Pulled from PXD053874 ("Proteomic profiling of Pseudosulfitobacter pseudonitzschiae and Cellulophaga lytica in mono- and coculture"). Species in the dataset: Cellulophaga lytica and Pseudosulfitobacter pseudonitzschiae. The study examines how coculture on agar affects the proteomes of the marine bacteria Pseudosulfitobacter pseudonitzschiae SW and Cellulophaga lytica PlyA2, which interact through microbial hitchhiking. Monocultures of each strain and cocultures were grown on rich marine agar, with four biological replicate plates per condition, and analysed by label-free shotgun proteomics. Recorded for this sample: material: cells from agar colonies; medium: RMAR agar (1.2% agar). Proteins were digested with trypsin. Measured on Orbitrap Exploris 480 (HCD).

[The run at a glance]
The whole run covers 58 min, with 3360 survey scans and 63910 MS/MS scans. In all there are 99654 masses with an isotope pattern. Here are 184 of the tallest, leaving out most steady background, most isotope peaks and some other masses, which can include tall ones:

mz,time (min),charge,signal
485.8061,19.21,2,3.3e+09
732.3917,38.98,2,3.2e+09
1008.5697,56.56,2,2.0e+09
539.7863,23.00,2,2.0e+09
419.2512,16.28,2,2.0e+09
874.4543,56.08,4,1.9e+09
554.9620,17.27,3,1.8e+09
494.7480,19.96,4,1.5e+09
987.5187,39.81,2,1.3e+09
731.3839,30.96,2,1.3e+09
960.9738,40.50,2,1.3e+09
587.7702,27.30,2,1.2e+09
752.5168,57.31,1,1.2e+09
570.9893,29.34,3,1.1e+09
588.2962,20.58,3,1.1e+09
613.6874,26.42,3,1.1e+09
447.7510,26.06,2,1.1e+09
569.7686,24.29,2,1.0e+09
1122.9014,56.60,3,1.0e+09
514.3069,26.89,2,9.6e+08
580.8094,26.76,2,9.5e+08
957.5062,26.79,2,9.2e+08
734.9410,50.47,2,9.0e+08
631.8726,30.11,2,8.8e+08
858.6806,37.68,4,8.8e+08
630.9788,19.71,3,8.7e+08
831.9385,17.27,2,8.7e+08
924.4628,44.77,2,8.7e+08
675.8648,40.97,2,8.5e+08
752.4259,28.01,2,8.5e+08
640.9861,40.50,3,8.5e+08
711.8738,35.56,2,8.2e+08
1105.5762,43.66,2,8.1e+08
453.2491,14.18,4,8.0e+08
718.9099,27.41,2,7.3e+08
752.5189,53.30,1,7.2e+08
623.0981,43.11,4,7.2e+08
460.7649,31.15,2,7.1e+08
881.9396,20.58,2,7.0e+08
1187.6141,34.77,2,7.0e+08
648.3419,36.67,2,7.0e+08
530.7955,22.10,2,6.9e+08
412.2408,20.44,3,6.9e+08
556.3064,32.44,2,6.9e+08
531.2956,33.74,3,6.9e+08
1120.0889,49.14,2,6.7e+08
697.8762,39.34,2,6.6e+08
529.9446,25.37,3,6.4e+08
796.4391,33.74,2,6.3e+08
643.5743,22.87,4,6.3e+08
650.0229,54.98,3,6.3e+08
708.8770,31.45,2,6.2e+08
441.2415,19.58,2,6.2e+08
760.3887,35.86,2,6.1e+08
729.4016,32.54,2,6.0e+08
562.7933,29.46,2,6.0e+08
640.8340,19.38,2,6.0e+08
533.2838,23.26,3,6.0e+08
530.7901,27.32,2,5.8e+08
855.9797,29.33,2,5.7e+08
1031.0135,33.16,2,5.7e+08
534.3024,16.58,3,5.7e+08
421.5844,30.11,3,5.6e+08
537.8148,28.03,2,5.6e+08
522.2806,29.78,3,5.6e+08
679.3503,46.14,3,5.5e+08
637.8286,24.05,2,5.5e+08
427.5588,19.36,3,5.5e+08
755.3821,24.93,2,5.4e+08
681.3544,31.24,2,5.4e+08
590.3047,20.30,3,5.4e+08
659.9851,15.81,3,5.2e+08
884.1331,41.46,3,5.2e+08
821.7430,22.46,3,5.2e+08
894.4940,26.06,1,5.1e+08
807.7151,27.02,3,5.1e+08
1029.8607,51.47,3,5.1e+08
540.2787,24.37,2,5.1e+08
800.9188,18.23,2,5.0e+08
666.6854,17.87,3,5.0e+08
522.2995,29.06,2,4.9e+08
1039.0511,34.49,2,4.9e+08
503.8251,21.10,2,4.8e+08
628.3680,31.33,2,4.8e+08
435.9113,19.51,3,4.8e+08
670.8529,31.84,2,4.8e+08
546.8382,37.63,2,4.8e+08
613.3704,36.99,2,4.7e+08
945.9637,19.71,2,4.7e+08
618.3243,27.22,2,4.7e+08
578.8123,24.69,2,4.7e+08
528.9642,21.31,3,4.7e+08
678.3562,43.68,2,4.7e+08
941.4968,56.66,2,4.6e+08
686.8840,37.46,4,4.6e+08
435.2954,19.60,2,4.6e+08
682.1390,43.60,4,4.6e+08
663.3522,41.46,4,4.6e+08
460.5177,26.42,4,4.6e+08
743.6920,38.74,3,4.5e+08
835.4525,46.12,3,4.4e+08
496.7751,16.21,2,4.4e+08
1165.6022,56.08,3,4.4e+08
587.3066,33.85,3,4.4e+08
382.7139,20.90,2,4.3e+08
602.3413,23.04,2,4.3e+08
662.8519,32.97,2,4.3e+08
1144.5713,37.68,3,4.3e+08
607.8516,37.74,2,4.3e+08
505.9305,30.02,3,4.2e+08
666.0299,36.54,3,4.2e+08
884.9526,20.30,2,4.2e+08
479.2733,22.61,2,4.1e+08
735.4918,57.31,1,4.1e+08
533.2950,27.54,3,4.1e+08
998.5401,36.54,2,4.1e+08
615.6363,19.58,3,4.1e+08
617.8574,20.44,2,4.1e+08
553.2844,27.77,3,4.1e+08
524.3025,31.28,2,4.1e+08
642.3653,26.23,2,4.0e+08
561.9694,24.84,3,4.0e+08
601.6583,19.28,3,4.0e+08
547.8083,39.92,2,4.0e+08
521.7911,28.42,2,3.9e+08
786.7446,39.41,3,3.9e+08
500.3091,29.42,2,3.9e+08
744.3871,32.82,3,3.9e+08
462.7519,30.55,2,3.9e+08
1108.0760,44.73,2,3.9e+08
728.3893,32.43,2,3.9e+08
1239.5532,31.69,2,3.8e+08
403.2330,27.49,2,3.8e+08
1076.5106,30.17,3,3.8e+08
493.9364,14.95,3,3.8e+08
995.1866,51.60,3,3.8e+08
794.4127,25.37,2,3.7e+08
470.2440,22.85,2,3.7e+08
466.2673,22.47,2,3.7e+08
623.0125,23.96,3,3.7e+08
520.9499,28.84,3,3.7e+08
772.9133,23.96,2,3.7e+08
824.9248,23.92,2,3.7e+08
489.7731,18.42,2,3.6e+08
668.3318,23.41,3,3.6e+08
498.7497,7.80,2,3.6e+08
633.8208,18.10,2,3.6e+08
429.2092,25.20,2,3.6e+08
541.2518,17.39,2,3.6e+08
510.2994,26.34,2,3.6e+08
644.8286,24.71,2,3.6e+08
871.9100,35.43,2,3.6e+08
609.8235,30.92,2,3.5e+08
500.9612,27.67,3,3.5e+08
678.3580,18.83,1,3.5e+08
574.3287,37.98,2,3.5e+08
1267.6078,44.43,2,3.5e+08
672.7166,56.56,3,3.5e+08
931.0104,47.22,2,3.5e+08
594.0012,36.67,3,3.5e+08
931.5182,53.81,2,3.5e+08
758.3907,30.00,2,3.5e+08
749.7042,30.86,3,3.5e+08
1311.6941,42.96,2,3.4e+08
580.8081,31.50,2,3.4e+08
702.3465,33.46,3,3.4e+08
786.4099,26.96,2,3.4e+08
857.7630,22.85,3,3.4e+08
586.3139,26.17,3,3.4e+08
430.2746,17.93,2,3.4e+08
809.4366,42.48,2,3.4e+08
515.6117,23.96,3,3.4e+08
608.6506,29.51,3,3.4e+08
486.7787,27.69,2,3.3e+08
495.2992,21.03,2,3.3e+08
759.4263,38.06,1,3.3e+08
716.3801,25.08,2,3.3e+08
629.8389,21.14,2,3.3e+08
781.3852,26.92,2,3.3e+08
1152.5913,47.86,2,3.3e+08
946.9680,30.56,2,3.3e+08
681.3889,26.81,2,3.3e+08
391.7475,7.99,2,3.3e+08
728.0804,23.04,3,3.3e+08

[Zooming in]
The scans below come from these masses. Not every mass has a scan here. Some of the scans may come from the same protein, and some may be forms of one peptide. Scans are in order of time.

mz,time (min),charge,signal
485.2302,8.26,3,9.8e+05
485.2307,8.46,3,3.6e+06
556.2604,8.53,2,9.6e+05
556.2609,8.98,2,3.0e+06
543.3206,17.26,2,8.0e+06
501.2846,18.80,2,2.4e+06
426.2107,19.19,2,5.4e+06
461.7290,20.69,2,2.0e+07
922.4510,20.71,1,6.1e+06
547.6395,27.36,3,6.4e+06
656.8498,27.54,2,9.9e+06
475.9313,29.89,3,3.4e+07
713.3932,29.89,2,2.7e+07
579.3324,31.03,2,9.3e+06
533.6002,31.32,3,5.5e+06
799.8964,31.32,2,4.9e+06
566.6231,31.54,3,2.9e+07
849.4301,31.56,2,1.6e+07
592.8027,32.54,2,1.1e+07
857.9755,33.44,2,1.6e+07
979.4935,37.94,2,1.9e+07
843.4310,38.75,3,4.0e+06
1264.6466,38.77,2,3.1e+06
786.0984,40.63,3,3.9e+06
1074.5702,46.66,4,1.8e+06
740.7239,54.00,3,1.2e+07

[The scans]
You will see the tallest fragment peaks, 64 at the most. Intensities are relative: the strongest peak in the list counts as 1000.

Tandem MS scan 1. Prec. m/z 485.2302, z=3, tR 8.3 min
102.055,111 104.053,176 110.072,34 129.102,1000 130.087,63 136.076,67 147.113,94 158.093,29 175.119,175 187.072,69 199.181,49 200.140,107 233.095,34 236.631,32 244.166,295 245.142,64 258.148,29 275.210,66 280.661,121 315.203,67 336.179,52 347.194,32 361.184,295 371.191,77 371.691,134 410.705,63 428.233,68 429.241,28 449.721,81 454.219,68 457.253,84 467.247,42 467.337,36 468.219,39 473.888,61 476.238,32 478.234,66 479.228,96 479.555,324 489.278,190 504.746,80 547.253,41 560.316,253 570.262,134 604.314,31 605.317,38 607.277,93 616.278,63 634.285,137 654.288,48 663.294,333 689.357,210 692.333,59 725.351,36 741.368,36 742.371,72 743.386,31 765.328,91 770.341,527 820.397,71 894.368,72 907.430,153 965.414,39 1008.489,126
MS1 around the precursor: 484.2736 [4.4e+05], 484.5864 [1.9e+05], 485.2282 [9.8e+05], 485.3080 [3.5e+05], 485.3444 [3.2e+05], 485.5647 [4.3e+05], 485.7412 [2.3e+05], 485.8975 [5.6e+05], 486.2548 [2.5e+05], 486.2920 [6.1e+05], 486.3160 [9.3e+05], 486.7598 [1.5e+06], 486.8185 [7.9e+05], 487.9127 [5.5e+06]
Matched peaks: y1+ 175.119; y3+ 361.184; y4+ 489.278; y4++ 245.142; y5+ 560.316; y5++ 280.661; y6+ 689.357; y7+ 820.397; y7++ 410.705; y8+ 907.430; y8++ 454.219; y9+ 1008.489; y9++ 504.746; y10++ 570.262; y12++ 663.294; b5+ 547.253; b6+ 634.285; b7+ 765.328; b8+ 894.368; b9+ 965.414; y1-NH3+ 158.093; y4-NH3++ 236.631; y6-H2O++ 336.179; y12-H2O++ 654.288; b6-H2O+ 616.278; p-H2O+++ 479.228; p-NH3+++ 479.555; int GE 187.072; int MT 233.095; immonium E 102.055; immonium M 104.053
Peptide matches:
1) KGEMTSMEAKGER, confident
Protein: Large ribosomal subunit assembly factor BipA (bipA, F0RG99)
Probably mixed in: AKYEMAEK, charge 2, m/z 485.24; its peaks: y1+ 147.113; b2+ 200.140; y3+ 347.194; y4+ 478.234; y5+ 607.277; y6+ 770.341

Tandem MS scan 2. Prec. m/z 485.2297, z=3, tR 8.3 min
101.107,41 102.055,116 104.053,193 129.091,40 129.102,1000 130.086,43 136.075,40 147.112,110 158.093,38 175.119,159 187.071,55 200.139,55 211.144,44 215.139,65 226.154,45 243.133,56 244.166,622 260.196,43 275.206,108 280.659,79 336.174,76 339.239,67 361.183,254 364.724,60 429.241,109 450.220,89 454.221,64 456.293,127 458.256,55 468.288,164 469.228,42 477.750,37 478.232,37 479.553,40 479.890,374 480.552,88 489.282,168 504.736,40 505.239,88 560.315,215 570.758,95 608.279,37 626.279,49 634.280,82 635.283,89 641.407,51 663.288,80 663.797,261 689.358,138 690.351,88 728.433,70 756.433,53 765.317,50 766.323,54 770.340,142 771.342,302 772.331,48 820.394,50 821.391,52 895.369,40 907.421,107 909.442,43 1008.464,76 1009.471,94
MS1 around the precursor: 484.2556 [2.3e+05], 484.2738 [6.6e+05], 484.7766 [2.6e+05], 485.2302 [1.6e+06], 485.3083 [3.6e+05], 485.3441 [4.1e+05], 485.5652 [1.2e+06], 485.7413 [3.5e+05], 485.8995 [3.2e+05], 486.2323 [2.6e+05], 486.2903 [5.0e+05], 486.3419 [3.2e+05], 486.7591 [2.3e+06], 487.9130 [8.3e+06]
The same precursor as scan 1 and at about the same time. Shared peaks include scan 1's y5+, y5++, y6+, y7+, y8+, y8++, y9++ and y12++.
Matched peaks: y1+ 175.119; y3+ 361.183; y4+ 489.282; y5+ 560.315; y5++ 280.659; y6+ 689.358; y7+ 820.394; y8+ 907.421; y8++ 454.221; y9+ 1008.464; y9++ 504.736; y12++ 663.288; b6+ 634.280; b7+ 765.317; y1-NH3+ 158.093; y6-H2O++ 336.174; y11-NH3++ 626.279; a1+ 101.107; p-NH3+++ 479.553; immonium E 102.055; immonium M 104.053; y7+ isotope 821.391; y9+ isotope 1009.471
Peptide matches:
1) KGEMTSMEAKGER, confident
Protein: Large ribosomal subunit assembly factor BipA (bipA, F0RG99)

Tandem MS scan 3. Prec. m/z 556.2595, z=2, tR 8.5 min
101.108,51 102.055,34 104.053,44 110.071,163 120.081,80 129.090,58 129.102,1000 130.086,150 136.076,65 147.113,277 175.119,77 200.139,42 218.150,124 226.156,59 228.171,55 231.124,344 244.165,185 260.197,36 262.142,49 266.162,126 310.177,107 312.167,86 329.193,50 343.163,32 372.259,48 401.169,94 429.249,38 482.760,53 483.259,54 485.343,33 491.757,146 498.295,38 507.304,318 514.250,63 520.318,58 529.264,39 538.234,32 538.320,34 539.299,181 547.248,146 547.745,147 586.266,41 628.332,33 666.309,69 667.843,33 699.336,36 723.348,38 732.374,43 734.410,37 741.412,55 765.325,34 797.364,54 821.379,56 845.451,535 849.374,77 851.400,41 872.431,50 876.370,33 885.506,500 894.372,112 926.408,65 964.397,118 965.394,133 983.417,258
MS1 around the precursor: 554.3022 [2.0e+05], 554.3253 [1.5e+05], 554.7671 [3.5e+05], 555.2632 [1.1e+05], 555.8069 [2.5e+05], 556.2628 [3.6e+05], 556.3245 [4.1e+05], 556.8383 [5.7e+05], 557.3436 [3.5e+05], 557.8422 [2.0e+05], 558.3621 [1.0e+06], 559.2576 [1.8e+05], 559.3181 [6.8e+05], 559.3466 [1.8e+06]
Compared with scan 2, the neutral mass is about 342.16 Da lighter. Shared peaks include that scan's b7+. Shifted by that mass: scan 2's y5+ to 218.150 (y2+ here), y9+ to 666.309 (y6+ here).
Matched peaks: y1+ 147.113; y2+ 218.150; y6+ 666.309; y7+ 797.364; y8+ 926.408; y9+ 983.417; b5+ 547.248; b7+ 765.325; b8+ 894.372; b9+ 965.394; y1-H2O+ 129.102; y1-NH3+ 130.086; y2-H2O+ 200.139; b8-H2O+ 876.370; a1+ 101.108; p-NH3++ 547.745; immonium E 102.055; immonium M 104.053
Peptide matches:
1) KGEMTSMEAK, confident
Protein: Large ribosomal subunit assembly factor BipA (bipA, F0RG99)
Probably mixed in: VKGEDVIKPK, charge 2, m/z 556.84; its peaks: b2+ 228.171; y2+ 244.165; y3+ 372.259; y4+ 485.343; b5+ 529.264; b6+ 628.332; b7+ 741.412; y8+ 885.506

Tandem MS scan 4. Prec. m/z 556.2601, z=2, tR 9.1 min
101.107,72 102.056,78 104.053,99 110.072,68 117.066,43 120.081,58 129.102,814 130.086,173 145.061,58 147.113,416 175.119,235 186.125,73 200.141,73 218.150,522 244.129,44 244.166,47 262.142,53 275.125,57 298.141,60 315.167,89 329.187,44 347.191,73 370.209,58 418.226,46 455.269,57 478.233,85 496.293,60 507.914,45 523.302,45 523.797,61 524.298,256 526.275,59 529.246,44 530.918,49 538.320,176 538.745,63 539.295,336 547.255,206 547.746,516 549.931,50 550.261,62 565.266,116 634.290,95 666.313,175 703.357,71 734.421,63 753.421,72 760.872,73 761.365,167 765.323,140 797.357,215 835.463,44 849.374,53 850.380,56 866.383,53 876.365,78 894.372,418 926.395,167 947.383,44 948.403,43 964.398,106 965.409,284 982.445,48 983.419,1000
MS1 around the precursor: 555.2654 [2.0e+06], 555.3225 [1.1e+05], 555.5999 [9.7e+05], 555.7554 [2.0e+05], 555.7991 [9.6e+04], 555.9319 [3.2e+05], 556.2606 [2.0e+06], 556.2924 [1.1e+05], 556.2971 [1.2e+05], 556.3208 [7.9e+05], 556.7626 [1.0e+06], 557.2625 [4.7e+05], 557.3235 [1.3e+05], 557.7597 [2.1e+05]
Same precursor as scan 3. Recurring here: that scan's b8+, b9+, y1+, y2+, y6+, y7+, y8+ and y9+.
Matched peaks: y1+ 147.113; y2+ 218.150; y3+ 347.191; y4+ 478.233; y5+ 565.266; y6+ 666.313; y7+ 797.357; y8+ 926.395; y9+ 983.419; b2+ 186.125; b3+ 315.167; b5+ 547.255; b6+ 634.290; b7+ 765.323; b8+ 894.372; b9+ 965.409; y1-H2O+ 129.102; y1-NH3+ 130.086; y2-H2O+ 200.141; b3-NH3+ 298.141; b5-H2O+ 529.246; b8-H2O+ 876.365; a1+ 101.107; p-NH3++ 547.746; immonium E 102.056; immonium M 104.053
Peptide matches:
1) KGEMTSMEAK, confident
Protein: Large ribosomal subunit assembly factor BipA (bipA, F0RG99)

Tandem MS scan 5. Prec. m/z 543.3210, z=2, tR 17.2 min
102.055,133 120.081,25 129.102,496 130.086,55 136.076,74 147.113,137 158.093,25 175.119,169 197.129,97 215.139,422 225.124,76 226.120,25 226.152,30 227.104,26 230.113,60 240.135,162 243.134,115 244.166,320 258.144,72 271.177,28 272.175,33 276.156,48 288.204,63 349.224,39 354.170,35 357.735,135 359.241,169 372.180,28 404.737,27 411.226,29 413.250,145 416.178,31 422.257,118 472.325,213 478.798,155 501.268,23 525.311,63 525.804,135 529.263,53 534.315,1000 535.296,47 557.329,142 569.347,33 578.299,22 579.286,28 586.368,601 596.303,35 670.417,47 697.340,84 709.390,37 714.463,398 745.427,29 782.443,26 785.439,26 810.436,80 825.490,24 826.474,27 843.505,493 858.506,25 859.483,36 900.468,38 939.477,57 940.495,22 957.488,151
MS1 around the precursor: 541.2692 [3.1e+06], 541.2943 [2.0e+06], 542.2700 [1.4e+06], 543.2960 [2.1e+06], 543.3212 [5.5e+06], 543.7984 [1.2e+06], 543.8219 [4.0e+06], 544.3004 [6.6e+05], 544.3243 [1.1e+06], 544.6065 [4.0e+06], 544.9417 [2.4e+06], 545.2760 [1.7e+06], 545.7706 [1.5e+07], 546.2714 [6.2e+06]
Matched peaks: y1+ 175.119; y2+ 288.204; y3+ 359.241; y4+ 472.325; y5+ 586.368; y6+ 714.463; y6++ 357.735; y7+ 843.505; y7++ 422.257; y8++ 478.798; b2+ 243.134; b3+ 372.180; y1-NH3+ 158.093; y2-NH3+ 271.177; y5-NH3+ 569.347; y6-NH3++ 349.224; y7-H2O+ 825.490; y7-NH3+ 826.474; y7-H2O++ 413.250; b2-H2O+ 225.124; b3-H2O+ 354.170; b5-H2O+ 596.303; b6-H2O+ 709.390; a1+ 102.055; a2+ 215.139; p-H2O++ 534.315; int EK-H2O 240.135; int EK 258.144
Peptide matches:
1) ELEKNLALR, confident
Protein: Large ribosomal subunit assembly factor BipA (bipA, F0RG99)
Probably mixed in: KGDDIPALEK, charge 2, m/z 543.30; its peaks: y1+ 147.113; y2+ 276.156; b4+ 416.178; b5+ 529.263; y5+ 557.329; y6+ 670.417; y7+ 785.439; b8+ 810.436; y8+ 900.468; b9+ 939.477; y9+ 957.488

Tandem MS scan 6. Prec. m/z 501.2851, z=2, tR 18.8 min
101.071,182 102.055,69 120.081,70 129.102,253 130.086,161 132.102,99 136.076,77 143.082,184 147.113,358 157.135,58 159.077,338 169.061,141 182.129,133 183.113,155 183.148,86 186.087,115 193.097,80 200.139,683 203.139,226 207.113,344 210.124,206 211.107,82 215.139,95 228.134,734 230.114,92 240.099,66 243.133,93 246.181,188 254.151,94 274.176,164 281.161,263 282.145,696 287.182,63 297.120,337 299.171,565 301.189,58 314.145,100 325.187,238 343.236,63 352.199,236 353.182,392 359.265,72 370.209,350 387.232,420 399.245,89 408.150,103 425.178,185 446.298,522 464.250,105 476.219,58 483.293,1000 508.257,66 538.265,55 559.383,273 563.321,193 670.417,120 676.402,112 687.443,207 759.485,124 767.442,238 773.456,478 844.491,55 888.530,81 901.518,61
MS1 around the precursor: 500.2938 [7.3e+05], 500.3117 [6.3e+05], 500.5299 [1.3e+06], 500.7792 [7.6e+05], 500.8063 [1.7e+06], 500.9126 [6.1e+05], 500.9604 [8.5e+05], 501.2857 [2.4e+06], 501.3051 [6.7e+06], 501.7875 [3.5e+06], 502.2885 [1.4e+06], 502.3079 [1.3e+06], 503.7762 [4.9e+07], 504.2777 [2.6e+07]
Matched peaks: y1+ 147.113; y2+ 246.181; y3+ 359.265; y4+ 446.298; y5+ 559.383; y6+ 687.443; y1-H2O+ 129.102; y1-NH3+ 130.086; y4-NH3++ 215.139; y6-NH3+ 670.417; y7-H2O++ 399.245; b2-H2O+ 169.061; b3-H2O+ 297.120; b4-H2O+ 425.178; b5-H2O+ 538.265; a1+ 102.055; a2+ 159.077; int GQQ 314.145; int QQI 370.209; immonium Q 101.071
Peptide matches:
1) EGQQISLVK, confident
Protein: Large ribosomal subunit assembly factor BipA (bipA, F0RG99)

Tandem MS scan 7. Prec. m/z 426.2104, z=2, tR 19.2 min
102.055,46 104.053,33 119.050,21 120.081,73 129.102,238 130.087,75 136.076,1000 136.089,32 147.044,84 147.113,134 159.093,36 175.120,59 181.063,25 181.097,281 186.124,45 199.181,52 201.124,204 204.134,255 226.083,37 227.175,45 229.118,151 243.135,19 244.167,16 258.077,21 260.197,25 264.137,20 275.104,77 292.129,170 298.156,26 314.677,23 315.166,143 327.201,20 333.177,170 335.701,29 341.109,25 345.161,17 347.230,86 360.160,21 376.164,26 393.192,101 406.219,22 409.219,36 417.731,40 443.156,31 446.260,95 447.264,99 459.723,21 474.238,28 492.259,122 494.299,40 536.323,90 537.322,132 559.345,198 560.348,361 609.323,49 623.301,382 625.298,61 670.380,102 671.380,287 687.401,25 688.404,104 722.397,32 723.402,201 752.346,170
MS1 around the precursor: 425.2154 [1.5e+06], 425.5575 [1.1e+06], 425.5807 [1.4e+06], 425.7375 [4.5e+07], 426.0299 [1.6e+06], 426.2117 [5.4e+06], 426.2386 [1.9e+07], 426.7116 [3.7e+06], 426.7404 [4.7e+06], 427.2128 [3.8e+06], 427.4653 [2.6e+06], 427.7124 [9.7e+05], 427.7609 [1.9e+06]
Matched peaks: y1+ 175.120; y3+ 393.192; y4+ 492.259; y5+ 623.301; y6+ 752.346; b2+ 229.118; b3+ 360.160; y3-NH3+ 376.164; a2+ 201.124; immonium E 102.055; immonium M 104.053
Peptide matches:
1) VEMVSMR, confident
Protein: Large ribosomal subunit assembly factor BipA (bipA, F0RG99)

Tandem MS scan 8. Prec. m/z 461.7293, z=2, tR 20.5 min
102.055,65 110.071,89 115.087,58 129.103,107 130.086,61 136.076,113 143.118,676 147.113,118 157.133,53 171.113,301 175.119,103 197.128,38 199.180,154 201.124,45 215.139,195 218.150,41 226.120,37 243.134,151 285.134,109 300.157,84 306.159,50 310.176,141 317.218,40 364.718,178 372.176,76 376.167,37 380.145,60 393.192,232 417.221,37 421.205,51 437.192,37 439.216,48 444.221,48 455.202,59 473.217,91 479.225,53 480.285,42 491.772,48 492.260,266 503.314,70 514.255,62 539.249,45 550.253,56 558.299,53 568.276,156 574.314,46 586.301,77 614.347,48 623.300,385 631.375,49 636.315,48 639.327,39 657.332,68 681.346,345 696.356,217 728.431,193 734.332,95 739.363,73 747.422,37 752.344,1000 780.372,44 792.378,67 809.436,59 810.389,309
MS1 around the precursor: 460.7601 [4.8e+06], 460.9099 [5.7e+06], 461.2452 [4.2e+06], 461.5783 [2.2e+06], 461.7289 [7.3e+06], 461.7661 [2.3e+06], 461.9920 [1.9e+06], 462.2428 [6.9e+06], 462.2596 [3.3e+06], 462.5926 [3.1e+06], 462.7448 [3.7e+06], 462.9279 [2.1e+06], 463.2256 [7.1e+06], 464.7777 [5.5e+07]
Relative to scan 7, the neutral mass is about 71.04 Da heavier. Recurring here: that scan's y1+, y3+, y4+, y5+ and y6+. Shifted by that mass: that scan's b2+ to 300.157 (b3+ here).
Matched peaks: y1+ 175.119; y2+ 306.159; y3+ 393.192; y4+ 492.260; y5+ 623.300; y6+ 752.344; b2+ 171.113; b3+ 300.157; y3-NH3+ 376.167; y6-H2O+ 734.332; a2+ 143.118; immonium E 102.055
Peptide matches:
1) AVEMVSMR, confident
Protein: Large ribosomal subunit assembly factor BipA (bipA, F0RG99)
Probably mixed in: HFTSIAPQGVTVK, charge 3, m/z 462.26; its peaks: y1+ 147.113; b2+ 285.134; b4+ 473.217; b5+ 586.301; y6+ 631.375; b6+ 657.332; y7+ 728.431

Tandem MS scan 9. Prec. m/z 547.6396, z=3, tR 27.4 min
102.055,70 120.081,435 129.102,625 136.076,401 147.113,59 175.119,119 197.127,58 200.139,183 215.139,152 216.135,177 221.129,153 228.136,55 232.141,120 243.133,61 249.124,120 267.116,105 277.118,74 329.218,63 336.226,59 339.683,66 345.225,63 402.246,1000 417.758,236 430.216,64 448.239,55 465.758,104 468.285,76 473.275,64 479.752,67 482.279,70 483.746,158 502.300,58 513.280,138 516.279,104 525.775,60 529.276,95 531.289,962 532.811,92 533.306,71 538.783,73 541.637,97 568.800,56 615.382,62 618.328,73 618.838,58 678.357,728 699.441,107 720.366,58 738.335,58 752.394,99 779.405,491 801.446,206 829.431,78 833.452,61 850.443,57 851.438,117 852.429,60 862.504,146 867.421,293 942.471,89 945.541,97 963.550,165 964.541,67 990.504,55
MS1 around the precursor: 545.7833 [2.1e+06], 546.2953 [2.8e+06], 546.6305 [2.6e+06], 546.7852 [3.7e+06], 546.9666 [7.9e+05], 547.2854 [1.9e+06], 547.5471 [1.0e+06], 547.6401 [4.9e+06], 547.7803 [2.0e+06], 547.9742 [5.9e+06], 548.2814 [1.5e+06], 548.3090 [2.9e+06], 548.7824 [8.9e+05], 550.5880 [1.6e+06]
Matched peaks: y1+ 175.119; y2+ 232.141; y3+ 345.225; y4+ 402.246; y5+ 531.289; y6+ 678.357; y6++ 339.683; y7+ 779.405; y8+ 942.471; b2+ 216.135; b3+ 329.218; b6+ 699.441; b7+ 862.504; b8+ 963.550; b8++ 482.279; y5-H2O+ 513.280; b8-H2O+ 945.541; b8-H2O++ 473.275; p-H2O+++ 541.637; int EL-CO 215.139; int TF-CO 221.129; int GLG 228.136; int EL 243.133; int TF 249.124; int FE 277.118; immonium E 102.055; immonium F 120.081; immonium Y 136.076
Peptide matches:
1) SKIKELYTFEGLGR, confident
Protein: Large ribosomal subunit assembly factor BipA (bipA, F0RG99)

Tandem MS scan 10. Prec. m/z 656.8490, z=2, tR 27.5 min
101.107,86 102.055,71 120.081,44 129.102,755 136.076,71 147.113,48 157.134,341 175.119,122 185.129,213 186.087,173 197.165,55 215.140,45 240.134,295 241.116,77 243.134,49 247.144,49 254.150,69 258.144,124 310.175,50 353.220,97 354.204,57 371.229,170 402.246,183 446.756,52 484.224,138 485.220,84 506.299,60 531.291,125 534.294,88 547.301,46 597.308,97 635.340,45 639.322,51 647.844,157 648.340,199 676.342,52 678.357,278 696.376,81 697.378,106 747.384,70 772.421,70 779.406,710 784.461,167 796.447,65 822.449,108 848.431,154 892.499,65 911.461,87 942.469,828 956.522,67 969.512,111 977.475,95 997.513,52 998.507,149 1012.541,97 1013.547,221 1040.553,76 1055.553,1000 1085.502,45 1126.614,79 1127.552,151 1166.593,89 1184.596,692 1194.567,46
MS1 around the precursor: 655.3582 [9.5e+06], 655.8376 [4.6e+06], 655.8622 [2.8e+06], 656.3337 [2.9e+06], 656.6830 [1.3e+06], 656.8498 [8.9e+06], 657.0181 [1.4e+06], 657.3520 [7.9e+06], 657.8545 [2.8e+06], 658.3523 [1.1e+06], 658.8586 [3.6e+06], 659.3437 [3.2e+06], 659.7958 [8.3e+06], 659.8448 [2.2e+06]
Compared with scan 9, the neutral mass is about 328.21 Da lighter. Shared peaks include scan 9's y1+, y4+, y5+, y6+, y7+ and y8+. Shifted by that mass: that scan's b6+ to 371.229 (b3+ here), b7+ to 534.294 (b4+ here), b8+ to 635.340 (b5+ here).
Matched peaks: y1+ 175.119; y4+ 402.246; y5+ 531.291; y6+ 678.357; y7+ 779.406; y8+ 942.469; y9+ 1055.553; y10+ 1184.596; b2+ 258.144; b3+ 371.229; b4+ 534.294; b5+ 635.340; y10-H2O+ 1166.593; b2-H2O+ 240.134; b2-NH3+ 241.116; b3-H2O+ 353.220; b3-NH3+ 354.204; a1+ 101.107; a4+ 506.299; p-H2O++ 647.844; p-NH3++ 648.340; int EL-CO 215.140; int EL 243.134; immonium E 102.055; immonium F 120.081; immonium Y 136.076
Peptide matches:
1) KELYTFEGLGR, confident
Protein: Large ribosomal subunit assembly factor BipA (bipA, F0RG99)

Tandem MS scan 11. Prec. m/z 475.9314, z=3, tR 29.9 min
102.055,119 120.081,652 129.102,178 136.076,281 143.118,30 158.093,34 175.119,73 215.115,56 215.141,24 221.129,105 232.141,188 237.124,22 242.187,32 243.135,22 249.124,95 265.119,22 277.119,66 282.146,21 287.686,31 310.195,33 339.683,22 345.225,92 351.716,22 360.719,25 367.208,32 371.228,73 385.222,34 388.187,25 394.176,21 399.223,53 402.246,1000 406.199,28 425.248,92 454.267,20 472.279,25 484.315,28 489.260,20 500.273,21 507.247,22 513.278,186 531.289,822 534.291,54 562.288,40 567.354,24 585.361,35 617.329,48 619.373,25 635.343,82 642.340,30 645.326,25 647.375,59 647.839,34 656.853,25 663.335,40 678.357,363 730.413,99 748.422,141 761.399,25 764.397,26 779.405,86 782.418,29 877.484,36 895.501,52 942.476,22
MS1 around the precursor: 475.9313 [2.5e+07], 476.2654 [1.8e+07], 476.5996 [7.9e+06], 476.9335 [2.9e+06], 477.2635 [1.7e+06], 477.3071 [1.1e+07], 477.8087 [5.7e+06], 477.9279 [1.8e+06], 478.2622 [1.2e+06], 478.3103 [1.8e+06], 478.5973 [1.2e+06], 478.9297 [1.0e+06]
Relative to scan 10, the neutral mass is about 113.09 Da heavier. Recurring here: scan 10's y1+, y4+, y5+, y6+, y7+ and y8+. Shifted by that mass: that scan's b2+ to 371.228 (b3+ here), b3+ to 484.315 (b4+ here), b4+ to 647.375 (b5+ here), b5+ to 748.422 (b6+ here).
Matched peaks: y1+ 175.119; y2+ 232.141; y3+ 345.225; y4+ 402.246; y5+ 531.289; y6+ 678.357; y6++ 339.683; y7+ 779.405; y8+ 942.476; y11++ 656.853; b2+ 242.187; b3+ 371.228; b4+ 484.315; b5+ 647.375; b6+ 748.422; b7+ 895.501; y1-NH3+ 158.093; y2-NH3+ 215.115; y4-NH3+ 385.222; y5-H2O+ 513.278; y7-H2O+ 761.399; y11-H2O++ 647.839; b6-H2O+ 730.413; b7-H2O+ 877.484; b11-H2O++ 617.329; int EL-CO 215.141; int TF-CO 221.129; int YT-CO 237.124; int EL 243.135; int TF 249.124; int YT 265.119; int FE 277.119; int ELY-H2O 388.187; int ELY 406.199; int ELYT 507.247; int KELY 534.291; immonium E 102.055; immonium F 120.081; immonium Y 136.076
Peptide matches:
1) IKELYTFEGLGR, confident
Protein: Large ribosomal subunit assembly factor BipA (bipA, F0RG99)

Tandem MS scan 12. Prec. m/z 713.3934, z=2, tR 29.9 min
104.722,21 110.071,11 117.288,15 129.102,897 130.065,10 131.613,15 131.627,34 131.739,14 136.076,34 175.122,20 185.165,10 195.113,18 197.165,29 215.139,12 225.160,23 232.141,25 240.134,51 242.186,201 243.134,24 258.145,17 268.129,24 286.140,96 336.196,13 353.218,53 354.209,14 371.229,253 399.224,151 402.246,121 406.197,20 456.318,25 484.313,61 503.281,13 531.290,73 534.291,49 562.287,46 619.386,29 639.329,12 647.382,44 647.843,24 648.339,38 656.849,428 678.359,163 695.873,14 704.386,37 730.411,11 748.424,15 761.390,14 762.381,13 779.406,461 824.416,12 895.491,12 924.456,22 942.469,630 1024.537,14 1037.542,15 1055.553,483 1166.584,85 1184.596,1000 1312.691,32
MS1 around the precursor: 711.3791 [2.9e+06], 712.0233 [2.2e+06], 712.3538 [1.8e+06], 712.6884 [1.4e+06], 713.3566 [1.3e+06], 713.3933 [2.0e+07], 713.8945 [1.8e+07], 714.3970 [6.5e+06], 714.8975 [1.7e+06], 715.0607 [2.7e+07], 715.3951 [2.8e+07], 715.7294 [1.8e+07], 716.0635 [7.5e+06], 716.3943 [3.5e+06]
Same neutral mass as scan 11, in a different charge state and at about the same time. Recurring here: that scan's y1+, y2+, y4+, y5+, y6+, y7+, y8+ and y11++.
Matched peaks: y1+ 175.122; y2+ 232.141; y4+ 402.246; y5+ 531.290; y6+ 678.359; y7+ 779.406; y8+ 942.469; y9+ 1055.553; y10+ 1184.596; y11+ 1312.691; y11++ 656.849; b2+ 242.186; b3+ 371.229; b4+ 484.313; b5+ 647.382; b6+ 748.424; b7+ 895.491; b8+ 1024.537; y7-H2O+ 761.390; y7-NH3+ 762.381; y8-H2O+ 924.456; y9-H2O+ 1037.542; y10-H2O+ 1166.584; y11-H2O++ 647.843; y11-NH3++ 648.339; b2-NH3+ 225.160; b3-H2O+ 353.218; b6-H2O+ 730.411; a4+ 456.318; a5+ 619.386; p-H2O++ 704.386; int EL-CO 215.139; int KE-H2O 240.134; int EL 243.134; int KE 258.145; int ELY 406.197; int KELY 534.291; immonium Y 136.076
Peptide matches:
1) IKELYTFEGLGR, confident
Protein: Large ribosomal subunit assembly factor BipA (bipA, F0RG99)

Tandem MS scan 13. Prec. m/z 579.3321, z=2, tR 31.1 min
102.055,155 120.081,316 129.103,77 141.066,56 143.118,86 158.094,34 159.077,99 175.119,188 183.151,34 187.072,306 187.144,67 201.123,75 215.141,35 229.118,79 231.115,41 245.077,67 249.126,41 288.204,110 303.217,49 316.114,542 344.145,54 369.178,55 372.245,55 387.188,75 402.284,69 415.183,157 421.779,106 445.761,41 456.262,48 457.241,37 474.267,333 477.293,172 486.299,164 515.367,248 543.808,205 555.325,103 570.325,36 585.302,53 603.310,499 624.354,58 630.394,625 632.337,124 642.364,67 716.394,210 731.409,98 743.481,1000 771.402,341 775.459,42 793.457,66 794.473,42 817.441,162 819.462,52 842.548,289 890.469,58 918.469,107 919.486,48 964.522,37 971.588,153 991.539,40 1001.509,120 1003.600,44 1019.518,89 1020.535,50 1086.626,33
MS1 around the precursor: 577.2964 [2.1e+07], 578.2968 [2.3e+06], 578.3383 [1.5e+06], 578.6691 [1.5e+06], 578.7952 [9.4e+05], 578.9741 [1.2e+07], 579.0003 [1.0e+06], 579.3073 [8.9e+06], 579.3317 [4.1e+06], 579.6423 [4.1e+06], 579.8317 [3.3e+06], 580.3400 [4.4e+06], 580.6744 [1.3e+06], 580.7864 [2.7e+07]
Matched peaks: y1+ 175.119; y2+ 303.217; y3+ 402.284; y4+ 515.367; y8+ 971.588; y8++ 486.299; b2+ 187.072; y1-NH3+ 158.094; y8-H2O++ 477.293; a1+ 102.055; a2+ 159.077; p-H2O++ 570.325
Peptide matches:
1) EGQQISLVKR, tentative
Protein: Large ribosomal subunit assembly factor BipA (bipA, F0RG99), if the peptide is right
Probably mixed in: IRDAVSEFTIEGELR, charge 3, m/z 578.97; its peaks: y2+ 288.204; y4+ 474.267; b5+ 555.325; y5+ 603.310; y6+ 716.394; b7+ 771.402; y7+ 817.441; b8+ 918.469; b9+ 1019.518

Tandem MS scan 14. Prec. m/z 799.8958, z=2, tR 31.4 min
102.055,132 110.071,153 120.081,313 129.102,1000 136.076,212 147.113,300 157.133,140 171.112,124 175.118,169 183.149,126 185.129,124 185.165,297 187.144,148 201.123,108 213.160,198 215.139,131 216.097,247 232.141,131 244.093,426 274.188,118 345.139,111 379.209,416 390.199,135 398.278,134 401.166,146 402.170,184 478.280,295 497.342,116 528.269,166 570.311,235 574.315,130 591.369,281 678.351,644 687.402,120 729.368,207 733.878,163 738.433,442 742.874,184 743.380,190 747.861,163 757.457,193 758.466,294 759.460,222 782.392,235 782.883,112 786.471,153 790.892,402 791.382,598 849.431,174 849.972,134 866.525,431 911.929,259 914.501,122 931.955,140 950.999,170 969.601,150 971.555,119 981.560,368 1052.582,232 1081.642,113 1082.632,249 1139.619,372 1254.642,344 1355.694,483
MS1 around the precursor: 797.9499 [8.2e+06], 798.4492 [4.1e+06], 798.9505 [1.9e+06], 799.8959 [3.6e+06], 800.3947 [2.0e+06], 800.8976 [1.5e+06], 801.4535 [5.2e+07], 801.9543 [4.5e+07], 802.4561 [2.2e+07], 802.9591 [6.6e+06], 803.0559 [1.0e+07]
Matched peaks: y1+ 175.118; y2+ 232.141; y3+ 379.209; y4+ 478.280; y5+ 591.369; y6+ 738.433; y7+ 866.525; y8+ 981.560; y9+ 1052.582; y10+ 1139.619; y10++ 570.311; y11+ 1254.642; y12+ 1355.694; y12++ 678.351; y13++ 742.874; b2+ 244.093; b3+ 345.139; y13-H2O++ 733.878; a2+ 216.097; p-H2O++ 790.892; p-NH3++ 791.382; int LV-CO 185.165; int LV 213.160; immonium E 102.055; immonium F 120.081; y13++ isotope 743.380
Peptide matches:
1) NETDSADKFLVFGR, confident
Protein: Large ribosomal subunit assembly factor BipA (bipA, F0RG99)

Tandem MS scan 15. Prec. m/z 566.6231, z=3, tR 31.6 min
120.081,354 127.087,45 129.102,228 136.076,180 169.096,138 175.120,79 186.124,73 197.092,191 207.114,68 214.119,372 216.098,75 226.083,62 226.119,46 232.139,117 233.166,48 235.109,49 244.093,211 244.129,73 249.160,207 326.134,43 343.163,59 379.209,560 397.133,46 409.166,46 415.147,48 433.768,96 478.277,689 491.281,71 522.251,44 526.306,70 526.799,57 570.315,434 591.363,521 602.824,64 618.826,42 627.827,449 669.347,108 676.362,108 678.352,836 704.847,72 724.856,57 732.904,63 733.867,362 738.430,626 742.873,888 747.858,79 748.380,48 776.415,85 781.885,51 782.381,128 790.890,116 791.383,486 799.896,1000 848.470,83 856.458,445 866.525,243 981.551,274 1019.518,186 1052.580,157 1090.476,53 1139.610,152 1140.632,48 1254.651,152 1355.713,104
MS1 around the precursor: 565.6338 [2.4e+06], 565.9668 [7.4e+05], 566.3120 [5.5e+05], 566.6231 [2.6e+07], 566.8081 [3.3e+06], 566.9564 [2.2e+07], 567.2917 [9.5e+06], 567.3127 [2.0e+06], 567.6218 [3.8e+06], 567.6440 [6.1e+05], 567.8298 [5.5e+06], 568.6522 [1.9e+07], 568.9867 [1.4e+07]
Relative to scan 14, the neutral mass is about 99.07 Da heavier. The peaks in common include scan 14's y5+, y6+, y7+, y8+, y10++, y11+, y12++ and y13++. Moved by the same mass: that scan's b2+ to 343.163 (b3+ here).
Matched peaks: y1+ 175.120; y2+ 232.139; y3+ 379.209; y4+ 478.277; y5+ 591.363; y6+ 738.430; y7+ 866.525; y7++ 433.768; y8+ 981.551; y8++ 491.281; y9++ 526.799; y10++ 570.315; y11+ 1254.651; y11++ 627.827; y12++ 678.352; y13++ 742.873; y14++ 799.896; b2+ 214.119; b3+ 343.163; b13++ 733.867; y11-H2O++ 618.826; y12-H2O++ 669.347; y14-H2O++ 790.890; y14-NH3++ 791.383; b2-NH3+ 197.092; b3-NH3+ 326.134; b10-NH3+ 1090.476; b13-H2O++ 724.856; a2+ 186.124; int NE-CO 216.098; int NE-H2O 226.083; int NE 244.093; int DK 244.129; immonium F 120.081
Peptide matches:
1) VNETDSADKFLVFGR, confident
Protein: Large ribosomal subunit assembly factor BipA (bipA, F0RG99)

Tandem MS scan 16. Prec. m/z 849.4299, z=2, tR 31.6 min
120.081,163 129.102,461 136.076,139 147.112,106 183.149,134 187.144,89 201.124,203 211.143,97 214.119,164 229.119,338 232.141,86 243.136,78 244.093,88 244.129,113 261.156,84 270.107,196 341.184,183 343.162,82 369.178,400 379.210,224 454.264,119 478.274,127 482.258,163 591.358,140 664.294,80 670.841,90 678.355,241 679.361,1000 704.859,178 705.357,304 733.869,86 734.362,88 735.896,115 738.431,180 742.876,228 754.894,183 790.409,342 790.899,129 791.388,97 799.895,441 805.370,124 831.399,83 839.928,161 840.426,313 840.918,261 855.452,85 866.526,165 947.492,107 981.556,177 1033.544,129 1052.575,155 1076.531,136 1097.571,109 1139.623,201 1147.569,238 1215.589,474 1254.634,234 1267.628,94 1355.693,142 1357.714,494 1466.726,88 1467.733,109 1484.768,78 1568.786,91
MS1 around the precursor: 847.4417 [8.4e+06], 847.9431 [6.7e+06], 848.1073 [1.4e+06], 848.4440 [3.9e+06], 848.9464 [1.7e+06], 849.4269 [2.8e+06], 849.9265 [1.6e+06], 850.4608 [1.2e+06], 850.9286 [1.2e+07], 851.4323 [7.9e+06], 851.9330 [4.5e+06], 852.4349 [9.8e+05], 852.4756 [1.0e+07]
The same neutral mass as scan 15, in a different charge state and at about the same time. Recurring here: that scan's y5+, y6+, y7+, y8+, y11+, y12++, y13++ and y14++.
Matched peaks: y2+ 232.141; y3+ 379.210; y4+ 478.274; y5+ 591.358; y6+ 738.431; y7+ 866.526; y8+ 981.556; y9+ 1052.575; y10+ 1139.623; y11+ 1254.634; y12+ 1355.693; y12++ 678.355; y13++ 742.876; y14++ 799.895; b2+ 214.119; b3+ 343.162; b13+ 1466.726; b13++ 733.869; y13-NH3+ 1467.733; y13-NH3++ 734.362; y14-H2O++ 790.899; y14-NH3++ 791.388; p-H2O++ 840.426; p-NH3++ 840.918; immonium F 120.081
Peptide matches:
1) VNETDSADKFLVFGR, confident
Protein: Large ribosomal subunit assembly factor BipA (bipA, F0RG99)

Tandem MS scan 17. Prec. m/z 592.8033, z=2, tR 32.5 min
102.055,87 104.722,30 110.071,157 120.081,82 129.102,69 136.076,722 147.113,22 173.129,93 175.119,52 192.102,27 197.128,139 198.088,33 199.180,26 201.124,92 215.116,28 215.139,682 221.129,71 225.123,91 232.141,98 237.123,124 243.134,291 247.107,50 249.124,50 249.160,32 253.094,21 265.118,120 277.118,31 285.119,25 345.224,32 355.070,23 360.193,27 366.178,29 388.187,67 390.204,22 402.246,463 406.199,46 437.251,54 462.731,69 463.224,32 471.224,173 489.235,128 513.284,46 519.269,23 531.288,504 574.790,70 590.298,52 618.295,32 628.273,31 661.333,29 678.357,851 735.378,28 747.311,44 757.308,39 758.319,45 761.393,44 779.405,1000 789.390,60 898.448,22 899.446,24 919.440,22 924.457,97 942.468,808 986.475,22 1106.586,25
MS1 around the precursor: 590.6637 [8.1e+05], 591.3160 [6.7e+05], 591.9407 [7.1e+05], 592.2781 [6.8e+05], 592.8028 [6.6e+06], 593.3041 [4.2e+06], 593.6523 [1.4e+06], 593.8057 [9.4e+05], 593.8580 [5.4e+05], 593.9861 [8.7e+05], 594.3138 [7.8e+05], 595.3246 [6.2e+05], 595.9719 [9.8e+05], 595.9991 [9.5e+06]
Relative to scan 10, this peptide measures about 128.09 Da lighter. Recurring here: scan 10's y1+, y4+, y5+, y6+, y7+ and y8+. Moved by the same mass: that scan's b3+ to 243.134 (b2+ here), b4+ to 406.199 (b3+ here).
Matched peaks: y1+ 175.119; y2+ 232.141; y3+ 345.224; y4+ 402.246; y5+ 531.288; y6+ 678.357; y7+ 779.405; y7++ 390.204; y8+ 942.468; b2+ 243.134; b3+ 406.199; y2-NH3+ 215.116; y6-NH3+ 661.333; y7-H2O+ 761.393; y8-H2O+ 924.457; y8-H2O++ 462.731; y8-NH3++ 463.224; b2-H2O+ 225.123; b3-H2O+ 388.187; b4-H2O+ 489.235; a1+ 102.055; a2+ 215.139; int TF-CO 221.129; int YT-CO 237.123; int YT-H2O 247.107; int TF 249.124; int YT 265.118; int FE 277.118; immonium F 120.081; immonium Y 136.076
Peptide matches:
1) ELYTFEGLGR, confident
Protein: Large ribosomal subunit assembly factor BipA (bipA, F0RG99)

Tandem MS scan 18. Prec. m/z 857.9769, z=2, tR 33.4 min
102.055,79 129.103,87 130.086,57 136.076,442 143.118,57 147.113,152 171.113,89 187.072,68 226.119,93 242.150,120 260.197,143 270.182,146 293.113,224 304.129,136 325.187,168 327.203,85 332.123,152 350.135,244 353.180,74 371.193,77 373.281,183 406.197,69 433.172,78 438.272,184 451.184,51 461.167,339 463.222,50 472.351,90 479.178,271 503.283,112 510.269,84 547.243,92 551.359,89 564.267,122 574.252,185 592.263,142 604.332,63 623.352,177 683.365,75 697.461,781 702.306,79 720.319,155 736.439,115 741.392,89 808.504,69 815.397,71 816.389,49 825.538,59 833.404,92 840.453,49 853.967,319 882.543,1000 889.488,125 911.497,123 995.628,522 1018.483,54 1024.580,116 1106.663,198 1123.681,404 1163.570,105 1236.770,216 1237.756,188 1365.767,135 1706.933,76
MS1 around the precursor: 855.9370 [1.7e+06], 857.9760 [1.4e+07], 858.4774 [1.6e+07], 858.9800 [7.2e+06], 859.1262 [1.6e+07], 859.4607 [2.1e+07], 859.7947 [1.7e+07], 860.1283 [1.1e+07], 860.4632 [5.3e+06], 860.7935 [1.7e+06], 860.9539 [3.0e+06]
Matched peaks: y1+ 147.113; y2+ 260.197; y3+ 373.281; y4+ 472.351; y6+ 697.461; y8+ 882.543; y9+ 995.628; y10+ 1123.681; y11+ 1236.770; b2+ 187.072; b3+ 350.135; b4+ 479.178; b5+ 592.263; b6+ 720.319; b7+ 833.404; b9+ 1018.483; y1-H2O+ 129.103; y1-NH3+ 130.086; y10-NH3+ 1106.663; b3-H2O+ 332.123; b4-H2O+ 461.167; b5-H2O+ 574.252; b6-H2O+ 702.306; b7-H2O+ 815.397; a1+ 102.055; a4+ 451.184; a5+ 564.267; int IG-CO 143.118; int IG 171.113; int QP 226.119; int LQ 242.150; int YE 293.113; int PQV 325.187; int ELQ-H2O 353.180; int ELQ 371.193; int YEL 406.197; int PQVI 438.272; int GYEL 463.222; int PQVII 551.359; immonium Y 136.076
Peptide matches:
1) EGYELQIGQPQVIIK, confident
Protein: Large ribosomal subunit assembly factor BipA (bipA, F0RG99)

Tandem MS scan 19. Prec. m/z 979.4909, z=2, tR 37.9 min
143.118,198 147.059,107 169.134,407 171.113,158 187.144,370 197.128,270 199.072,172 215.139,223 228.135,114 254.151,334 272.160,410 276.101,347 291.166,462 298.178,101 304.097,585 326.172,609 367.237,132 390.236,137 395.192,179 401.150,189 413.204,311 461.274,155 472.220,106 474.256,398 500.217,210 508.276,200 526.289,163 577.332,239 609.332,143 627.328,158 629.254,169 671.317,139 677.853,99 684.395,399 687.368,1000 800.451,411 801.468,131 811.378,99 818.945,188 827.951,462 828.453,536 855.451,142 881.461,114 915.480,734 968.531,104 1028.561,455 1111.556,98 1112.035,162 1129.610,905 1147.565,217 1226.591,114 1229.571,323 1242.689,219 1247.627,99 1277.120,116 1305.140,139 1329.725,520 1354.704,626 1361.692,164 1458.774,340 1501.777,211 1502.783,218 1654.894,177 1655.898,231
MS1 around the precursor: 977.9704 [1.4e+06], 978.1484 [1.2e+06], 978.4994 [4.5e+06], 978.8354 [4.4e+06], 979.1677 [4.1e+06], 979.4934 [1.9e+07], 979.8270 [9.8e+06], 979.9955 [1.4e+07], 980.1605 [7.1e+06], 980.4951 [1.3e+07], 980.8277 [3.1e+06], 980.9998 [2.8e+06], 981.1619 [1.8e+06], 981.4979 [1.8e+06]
Matched peaks: y3+ 291.166; y4+ 390.236; y5+ 461.274; y7+ 687.368; y8+ 800.451; y9+ 915.480; y10+ 1028.561; y11+ 1129.610; y12+ 1242.689; y13+ 1329.725; y14+ 1458.774; y16+ 1654.894; y16++ 827.951; b2+ 304.097; b3+ 401.150; b4+ 500.217; b5+ 629.254; y16-H2O++ 818.945; a1+ 147.059; a2+ 276.101; a4+ 472.220; int AV-CO 143.118; int PV-CO 169.134; int AV 171.113; int LT-CO 187.144; int PV 197.128; int LT 215.139; int EPV 326.172; int PVES 413.204; int PVESL 526.289; y16++ isotope 828.453; y16+ isotope 1655.898
Peptide matches:
1) C[+71.0371]EPVESLTIDLPEAVSGK, fairly confident
Protein: Large ribosomal subunit assembly factor BipA (bipA, F0RG99)

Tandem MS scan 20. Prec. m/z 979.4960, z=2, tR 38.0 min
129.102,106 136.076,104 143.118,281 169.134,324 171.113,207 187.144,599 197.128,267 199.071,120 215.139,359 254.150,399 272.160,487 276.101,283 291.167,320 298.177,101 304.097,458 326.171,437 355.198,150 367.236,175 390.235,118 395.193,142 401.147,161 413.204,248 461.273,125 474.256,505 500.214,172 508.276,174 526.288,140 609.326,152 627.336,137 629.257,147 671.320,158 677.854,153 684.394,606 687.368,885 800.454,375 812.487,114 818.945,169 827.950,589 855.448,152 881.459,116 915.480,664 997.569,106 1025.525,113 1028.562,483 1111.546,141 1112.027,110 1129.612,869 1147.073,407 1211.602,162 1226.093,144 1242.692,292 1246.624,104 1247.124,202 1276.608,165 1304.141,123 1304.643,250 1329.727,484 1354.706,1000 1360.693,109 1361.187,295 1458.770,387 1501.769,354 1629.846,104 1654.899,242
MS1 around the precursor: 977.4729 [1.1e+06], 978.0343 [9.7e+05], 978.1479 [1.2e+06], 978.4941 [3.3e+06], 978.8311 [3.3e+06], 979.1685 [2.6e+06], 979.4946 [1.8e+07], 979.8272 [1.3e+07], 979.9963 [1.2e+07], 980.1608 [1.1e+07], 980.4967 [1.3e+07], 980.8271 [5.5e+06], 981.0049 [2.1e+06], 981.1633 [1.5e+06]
Same precursor as scan 19 and at about the same time. Recurring here: scan 19's y9+, y10+, y11+, y12+, y13+, y14+, y16+ and y16++.
Matched peaks: y3+ 291.167; y4+ 390.235; y5+ 461.273; y7+ 687.368; y8+ 800.454; y9+ 915.480; y10+ 1028.562; y11+ 1129.612; y12+ 1242.692; y13+ 1329.727; y14+ 1458.770; y16+ 1654.899; y16++ 827.950; b2+ 304.097; b3+ 401.147; b4+ 500.214; b5+ 629.257; y1-H2O+ 129.102; y16-H2O++ 818.945; a2+ 276.101; int AV-CO 143.118; int PV-CO 169.134; int AV 171.113; int LT-CO 187.144; int PV 197.128; int LT 215.139; int EPV 326.171; int PVES 413.204; int PVESL 526.288; int PVESLT 627.336
Peptide matches:
1) C[+71.0371]EPVESLTIDLPEAVSGK, fairly confident
Protein: Large ribosomal subunit assembly factor BipA (bipA, F0RG99)

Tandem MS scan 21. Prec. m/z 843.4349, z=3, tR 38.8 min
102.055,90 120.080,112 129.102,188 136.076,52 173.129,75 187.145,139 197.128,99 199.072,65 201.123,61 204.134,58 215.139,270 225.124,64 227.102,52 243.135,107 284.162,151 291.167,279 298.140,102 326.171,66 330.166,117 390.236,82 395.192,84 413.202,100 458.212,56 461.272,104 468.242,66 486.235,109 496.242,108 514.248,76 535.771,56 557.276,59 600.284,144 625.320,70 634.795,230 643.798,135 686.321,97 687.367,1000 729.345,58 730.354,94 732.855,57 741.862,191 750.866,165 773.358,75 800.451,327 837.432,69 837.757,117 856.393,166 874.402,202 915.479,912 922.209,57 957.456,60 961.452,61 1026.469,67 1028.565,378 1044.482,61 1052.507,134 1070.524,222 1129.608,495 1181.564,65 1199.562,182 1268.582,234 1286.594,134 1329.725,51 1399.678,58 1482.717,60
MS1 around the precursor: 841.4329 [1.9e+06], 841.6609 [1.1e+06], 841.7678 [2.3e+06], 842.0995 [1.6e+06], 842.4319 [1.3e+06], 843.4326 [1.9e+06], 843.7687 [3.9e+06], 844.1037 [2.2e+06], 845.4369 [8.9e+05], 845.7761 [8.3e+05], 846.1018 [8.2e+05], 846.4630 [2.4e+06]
Against scan 20, this peptide measures about 570.31 Da heavier. Shared peaks include scan 20's y4+, y5+, y7+, y8+, y9+, y10+, y11+ and y13+. Moved by the same mass: that scan's b2+ to 874.402 (b8+ here), b4+ to 1070.524 (b10+ here), b5+ to 1199.562 (b11+ here).
Matched peaks: y2+ 204.134; y3+ 291.167; y4+ 390.236; y5+ 461.272; y7+ 687.367; y8+ 800.451; y9+ 915.479; y10+ 1028.565; y11+ 1129.608; y13+ 1329.725; b2+ 243.135; b5+ 514.248; b8+ 874.402; b10+ 1070.524; b11+ 1199.562; b11++ 600.284; b12+ 1286.594; b12++ 643.798; b13+ 1399.678; b14++ 750.866; y1-H2O+ 129.102; b2-H2O+ 225.124; b5-H2O+ 496.242; b6-NH3+ 625.320; b8-H2O+ 856.393; b10-H2O+ 1052.507; b12-H2O+ 1268.582; b12-H2O++ 634.795; b14-H2O+ 1482.717; b14-H2O++ 741.862; a1+ 102.055; a2+ 215.139; a3+ 330.166; p-H2O+++ 837.432; p-NH3+++ 837.757; int SL-CO 173.129; int PV 197.128; int SL 201.123; int EP 227.102; int PEA 298.140; int EPV 326.171; int PVES 413.202
Peptide matches:
1) EIDGVKCEPVESLTIDLPEAVSGK, fairly confident
Protein: Large ribosomal subunit assembly factor BipA (bipA, F0RG99)

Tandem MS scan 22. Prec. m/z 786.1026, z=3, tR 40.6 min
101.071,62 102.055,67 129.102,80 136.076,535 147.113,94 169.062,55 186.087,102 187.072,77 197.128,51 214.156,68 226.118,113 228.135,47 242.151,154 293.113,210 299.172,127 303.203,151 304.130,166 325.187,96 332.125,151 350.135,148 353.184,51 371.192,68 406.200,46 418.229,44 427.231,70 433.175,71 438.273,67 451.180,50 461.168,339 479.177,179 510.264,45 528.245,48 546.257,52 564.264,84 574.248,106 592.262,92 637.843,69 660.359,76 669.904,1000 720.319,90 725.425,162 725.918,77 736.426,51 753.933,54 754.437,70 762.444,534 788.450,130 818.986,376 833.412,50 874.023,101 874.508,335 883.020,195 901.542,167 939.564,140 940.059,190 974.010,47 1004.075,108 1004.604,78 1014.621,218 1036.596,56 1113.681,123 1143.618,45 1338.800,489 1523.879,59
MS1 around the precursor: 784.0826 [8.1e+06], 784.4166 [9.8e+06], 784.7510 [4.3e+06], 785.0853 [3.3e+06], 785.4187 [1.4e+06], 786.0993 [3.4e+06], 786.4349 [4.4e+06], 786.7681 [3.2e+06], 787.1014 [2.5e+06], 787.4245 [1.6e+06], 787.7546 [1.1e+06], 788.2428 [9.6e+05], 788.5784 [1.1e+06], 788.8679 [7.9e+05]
Against scan 18, this peptide measures about 641.35 Da heavier. Recurring here: scan 18's b2+, b3+, b4+, b5+, b6+, b7+ and y1+. Moved by the same mass: that scan's y2+ to 901.542 (y8+ here), y3+ to 1014.621 (y9+ here), y4+ to 1113.681 (y10+ here), y6+ to 1338.800 (y12+ here), y8+ to 1523.879 (y14+ here).
Matched peaks: y1+ 147.113; y3+ 303.203; y4+ 418.229; y6+ 660.359; y7+ 788.450; y8+ 901.542; y9+ 1014.621; y10+ 1113.681; y12+ 1338.800; y12++ 669.904; y14+ 1523.879; y14++ 762.444; y15++ 818.986; y16++ 883.020; y17++ 939.564; y18++ 1004.075; b2+ 187.072; b3+ 350.135; b4+ 479.177; b5+ 592.262; b6+ 720.319; b7+ 833.412; y1-H2O+ 129.102; y13-NH3++ 725.425; y14-NH3++ 753.933; y16-NH3++ 874.508; b2-H2O+ 169.062; b3-H2O+ 332.125; b4-H2O+ 461.168; b5-H2O+ 574.248; a1+ 102.055; a4+ 451.180; a5+ 564.264; int GQ 186.087; int LQ-CO 214.156; int QP 226.118; int QV 228.135; int LQ 242.151; int YE 293.113; int QIG 299.172; int PQV 325.187; int ELQ-H2O 353.184; int ELQ 371.192; int YEL 406.200; int QIGQ 427.231; int PQVI 438.273; immonium Q 101.071; immonium Y 136.076; y14-NH3++ isotope 754.437; y17++ isotope 940.059
Peptide matches:
1) EGYELQIGQPQVIIKEIDGVK, confident
Protein: Large ribosomal subunit assembly factor BipA (bipA, F0RG99)

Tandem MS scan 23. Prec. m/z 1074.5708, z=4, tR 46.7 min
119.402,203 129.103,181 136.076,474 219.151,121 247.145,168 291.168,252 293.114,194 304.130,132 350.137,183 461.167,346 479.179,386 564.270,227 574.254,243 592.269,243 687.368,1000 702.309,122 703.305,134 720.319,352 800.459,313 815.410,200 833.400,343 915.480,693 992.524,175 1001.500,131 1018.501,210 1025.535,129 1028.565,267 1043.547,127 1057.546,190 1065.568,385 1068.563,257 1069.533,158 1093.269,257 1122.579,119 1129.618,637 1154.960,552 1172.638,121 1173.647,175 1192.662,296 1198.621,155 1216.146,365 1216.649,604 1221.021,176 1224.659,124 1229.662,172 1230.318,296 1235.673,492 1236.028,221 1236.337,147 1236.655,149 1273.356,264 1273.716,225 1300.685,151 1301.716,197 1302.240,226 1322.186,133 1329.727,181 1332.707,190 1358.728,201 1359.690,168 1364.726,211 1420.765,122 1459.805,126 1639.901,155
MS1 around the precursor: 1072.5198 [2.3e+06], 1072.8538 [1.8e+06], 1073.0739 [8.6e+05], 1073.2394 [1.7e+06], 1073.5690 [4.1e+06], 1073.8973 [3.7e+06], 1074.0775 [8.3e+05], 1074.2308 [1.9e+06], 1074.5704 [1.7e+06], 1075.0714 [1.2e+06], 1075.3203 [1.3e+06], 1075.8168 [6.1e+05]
Relative to scan 20, the neutral mass is about 2337.28 Da heavier. Recurring here: scan 20's y3+, y7+, y8+, y9+, y10+, y11+ and y13+.
Matched peaks: y3+ 291.168; y7+ 687.368; y8+ 800.459; y9+ 915.480; y10+ 1028.565; y11+ 1129.618; y13+ 1329.727; y19++ 1043.547; y23++ 1235.673; y26++ 1420.765; y30+++ 1093.269; y32+++ 1154.960; y33+++ 1192.662; b3+ 350.137; b4+ 479.179; b5+ 592.269; b6+ 720.319; b7+ 833.400; b9+ 1018.501; b37+++ 1364.726; y1-H2O+ 129.103; b4-H2O+ 461.167; b5-H2O+ 574.254; b6-H2O+ 702.309; b6-NH3+ 703.305; b7-H2O+ 815.410; a5+ 564.270; int YE 293.114; immonium Y 136.076
Peptide matches:
1) EGYELQIGQPQVIIKEIDGVKC[+71.0371]EPVESLTIDLPEAVSGK, fairly confident
Protein: Large ribosomal subunit assembly factor BipA (bipA, F0RG99)

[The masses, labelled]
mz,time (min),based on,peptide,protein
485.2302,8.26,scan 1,KGEMTSMEAKGER,bipA
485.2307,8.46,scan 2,KGEMTSMEAKGER,bipA
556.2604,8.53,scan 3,KGEMTSMEAK,bipA
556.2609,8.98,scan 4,KGEMTSMEAK,bipA
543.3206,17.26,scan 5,ELEKNLALR,bipA
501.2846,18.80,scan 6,EGQQISLVK,bipA
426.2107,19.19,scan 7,VEMVSMR,bipA
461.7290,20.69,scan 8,AVEMVSMR,bipA
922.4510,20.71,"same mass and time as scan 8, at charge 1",AVEMVSMR,bipA
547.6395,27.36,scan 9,SKIKELYTFEGLGR,bipA
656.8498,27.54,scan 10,KELYTFEGLGR,bipA
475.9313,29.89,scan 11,IKELYTFEGLGR,bipA
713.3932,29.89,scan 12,IKELYTFEGLGR,bipA
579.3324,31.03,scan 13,EGQQISLVKR (only a guess),"bipA, if the peptide is right"
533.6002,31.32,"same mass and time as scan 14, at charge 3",NETDSADKFLVFGR,bipA
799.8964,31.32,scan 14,NETDSADKFLVFGR,bipA
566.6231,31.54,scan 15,VNETDSADKFLVFGR,bipA
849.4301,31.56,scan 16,VNETDSADKFLVFGR,bipA
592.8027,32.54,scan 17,ELYTFEGLGR,bipA
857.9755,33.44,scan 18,EGYELQIGQPQVIIK,bipA
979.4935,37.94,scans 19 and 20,C[+71.0371]EPVESLTIDLPEAVSGK,bipA
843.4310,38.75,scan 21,EIDGVKCEPVESLTIDLPEAVSGK,bipA
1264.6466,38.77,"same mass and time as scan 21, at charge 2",EIDGVKCEPVESLTIDLPEAVSGK,bipA
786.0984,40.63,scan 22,EGYELQIGQPQVIIKEIDGVK,bipA
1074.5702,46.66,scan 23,EGYELQIGQPQVIIKEIDGVKC[+71.0371]EPVESLTIDLPEAVSGK,bipA
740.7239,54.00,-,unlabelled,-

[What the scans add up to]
- Scans 1, 2, 3, 4, 5, 6, 7, 8, 9, 10, 11, 12, 14, 15, 16, 17, 18, 19, 20, 21, 22 and 23: 17 peptides of Large ribosomal subunit assembly factor BipA (bipA, F0RG99). These scans cover residues 231-239, 247-260, 336-359 and 374-433 of its 599 residues. Scan 13 may belong here too.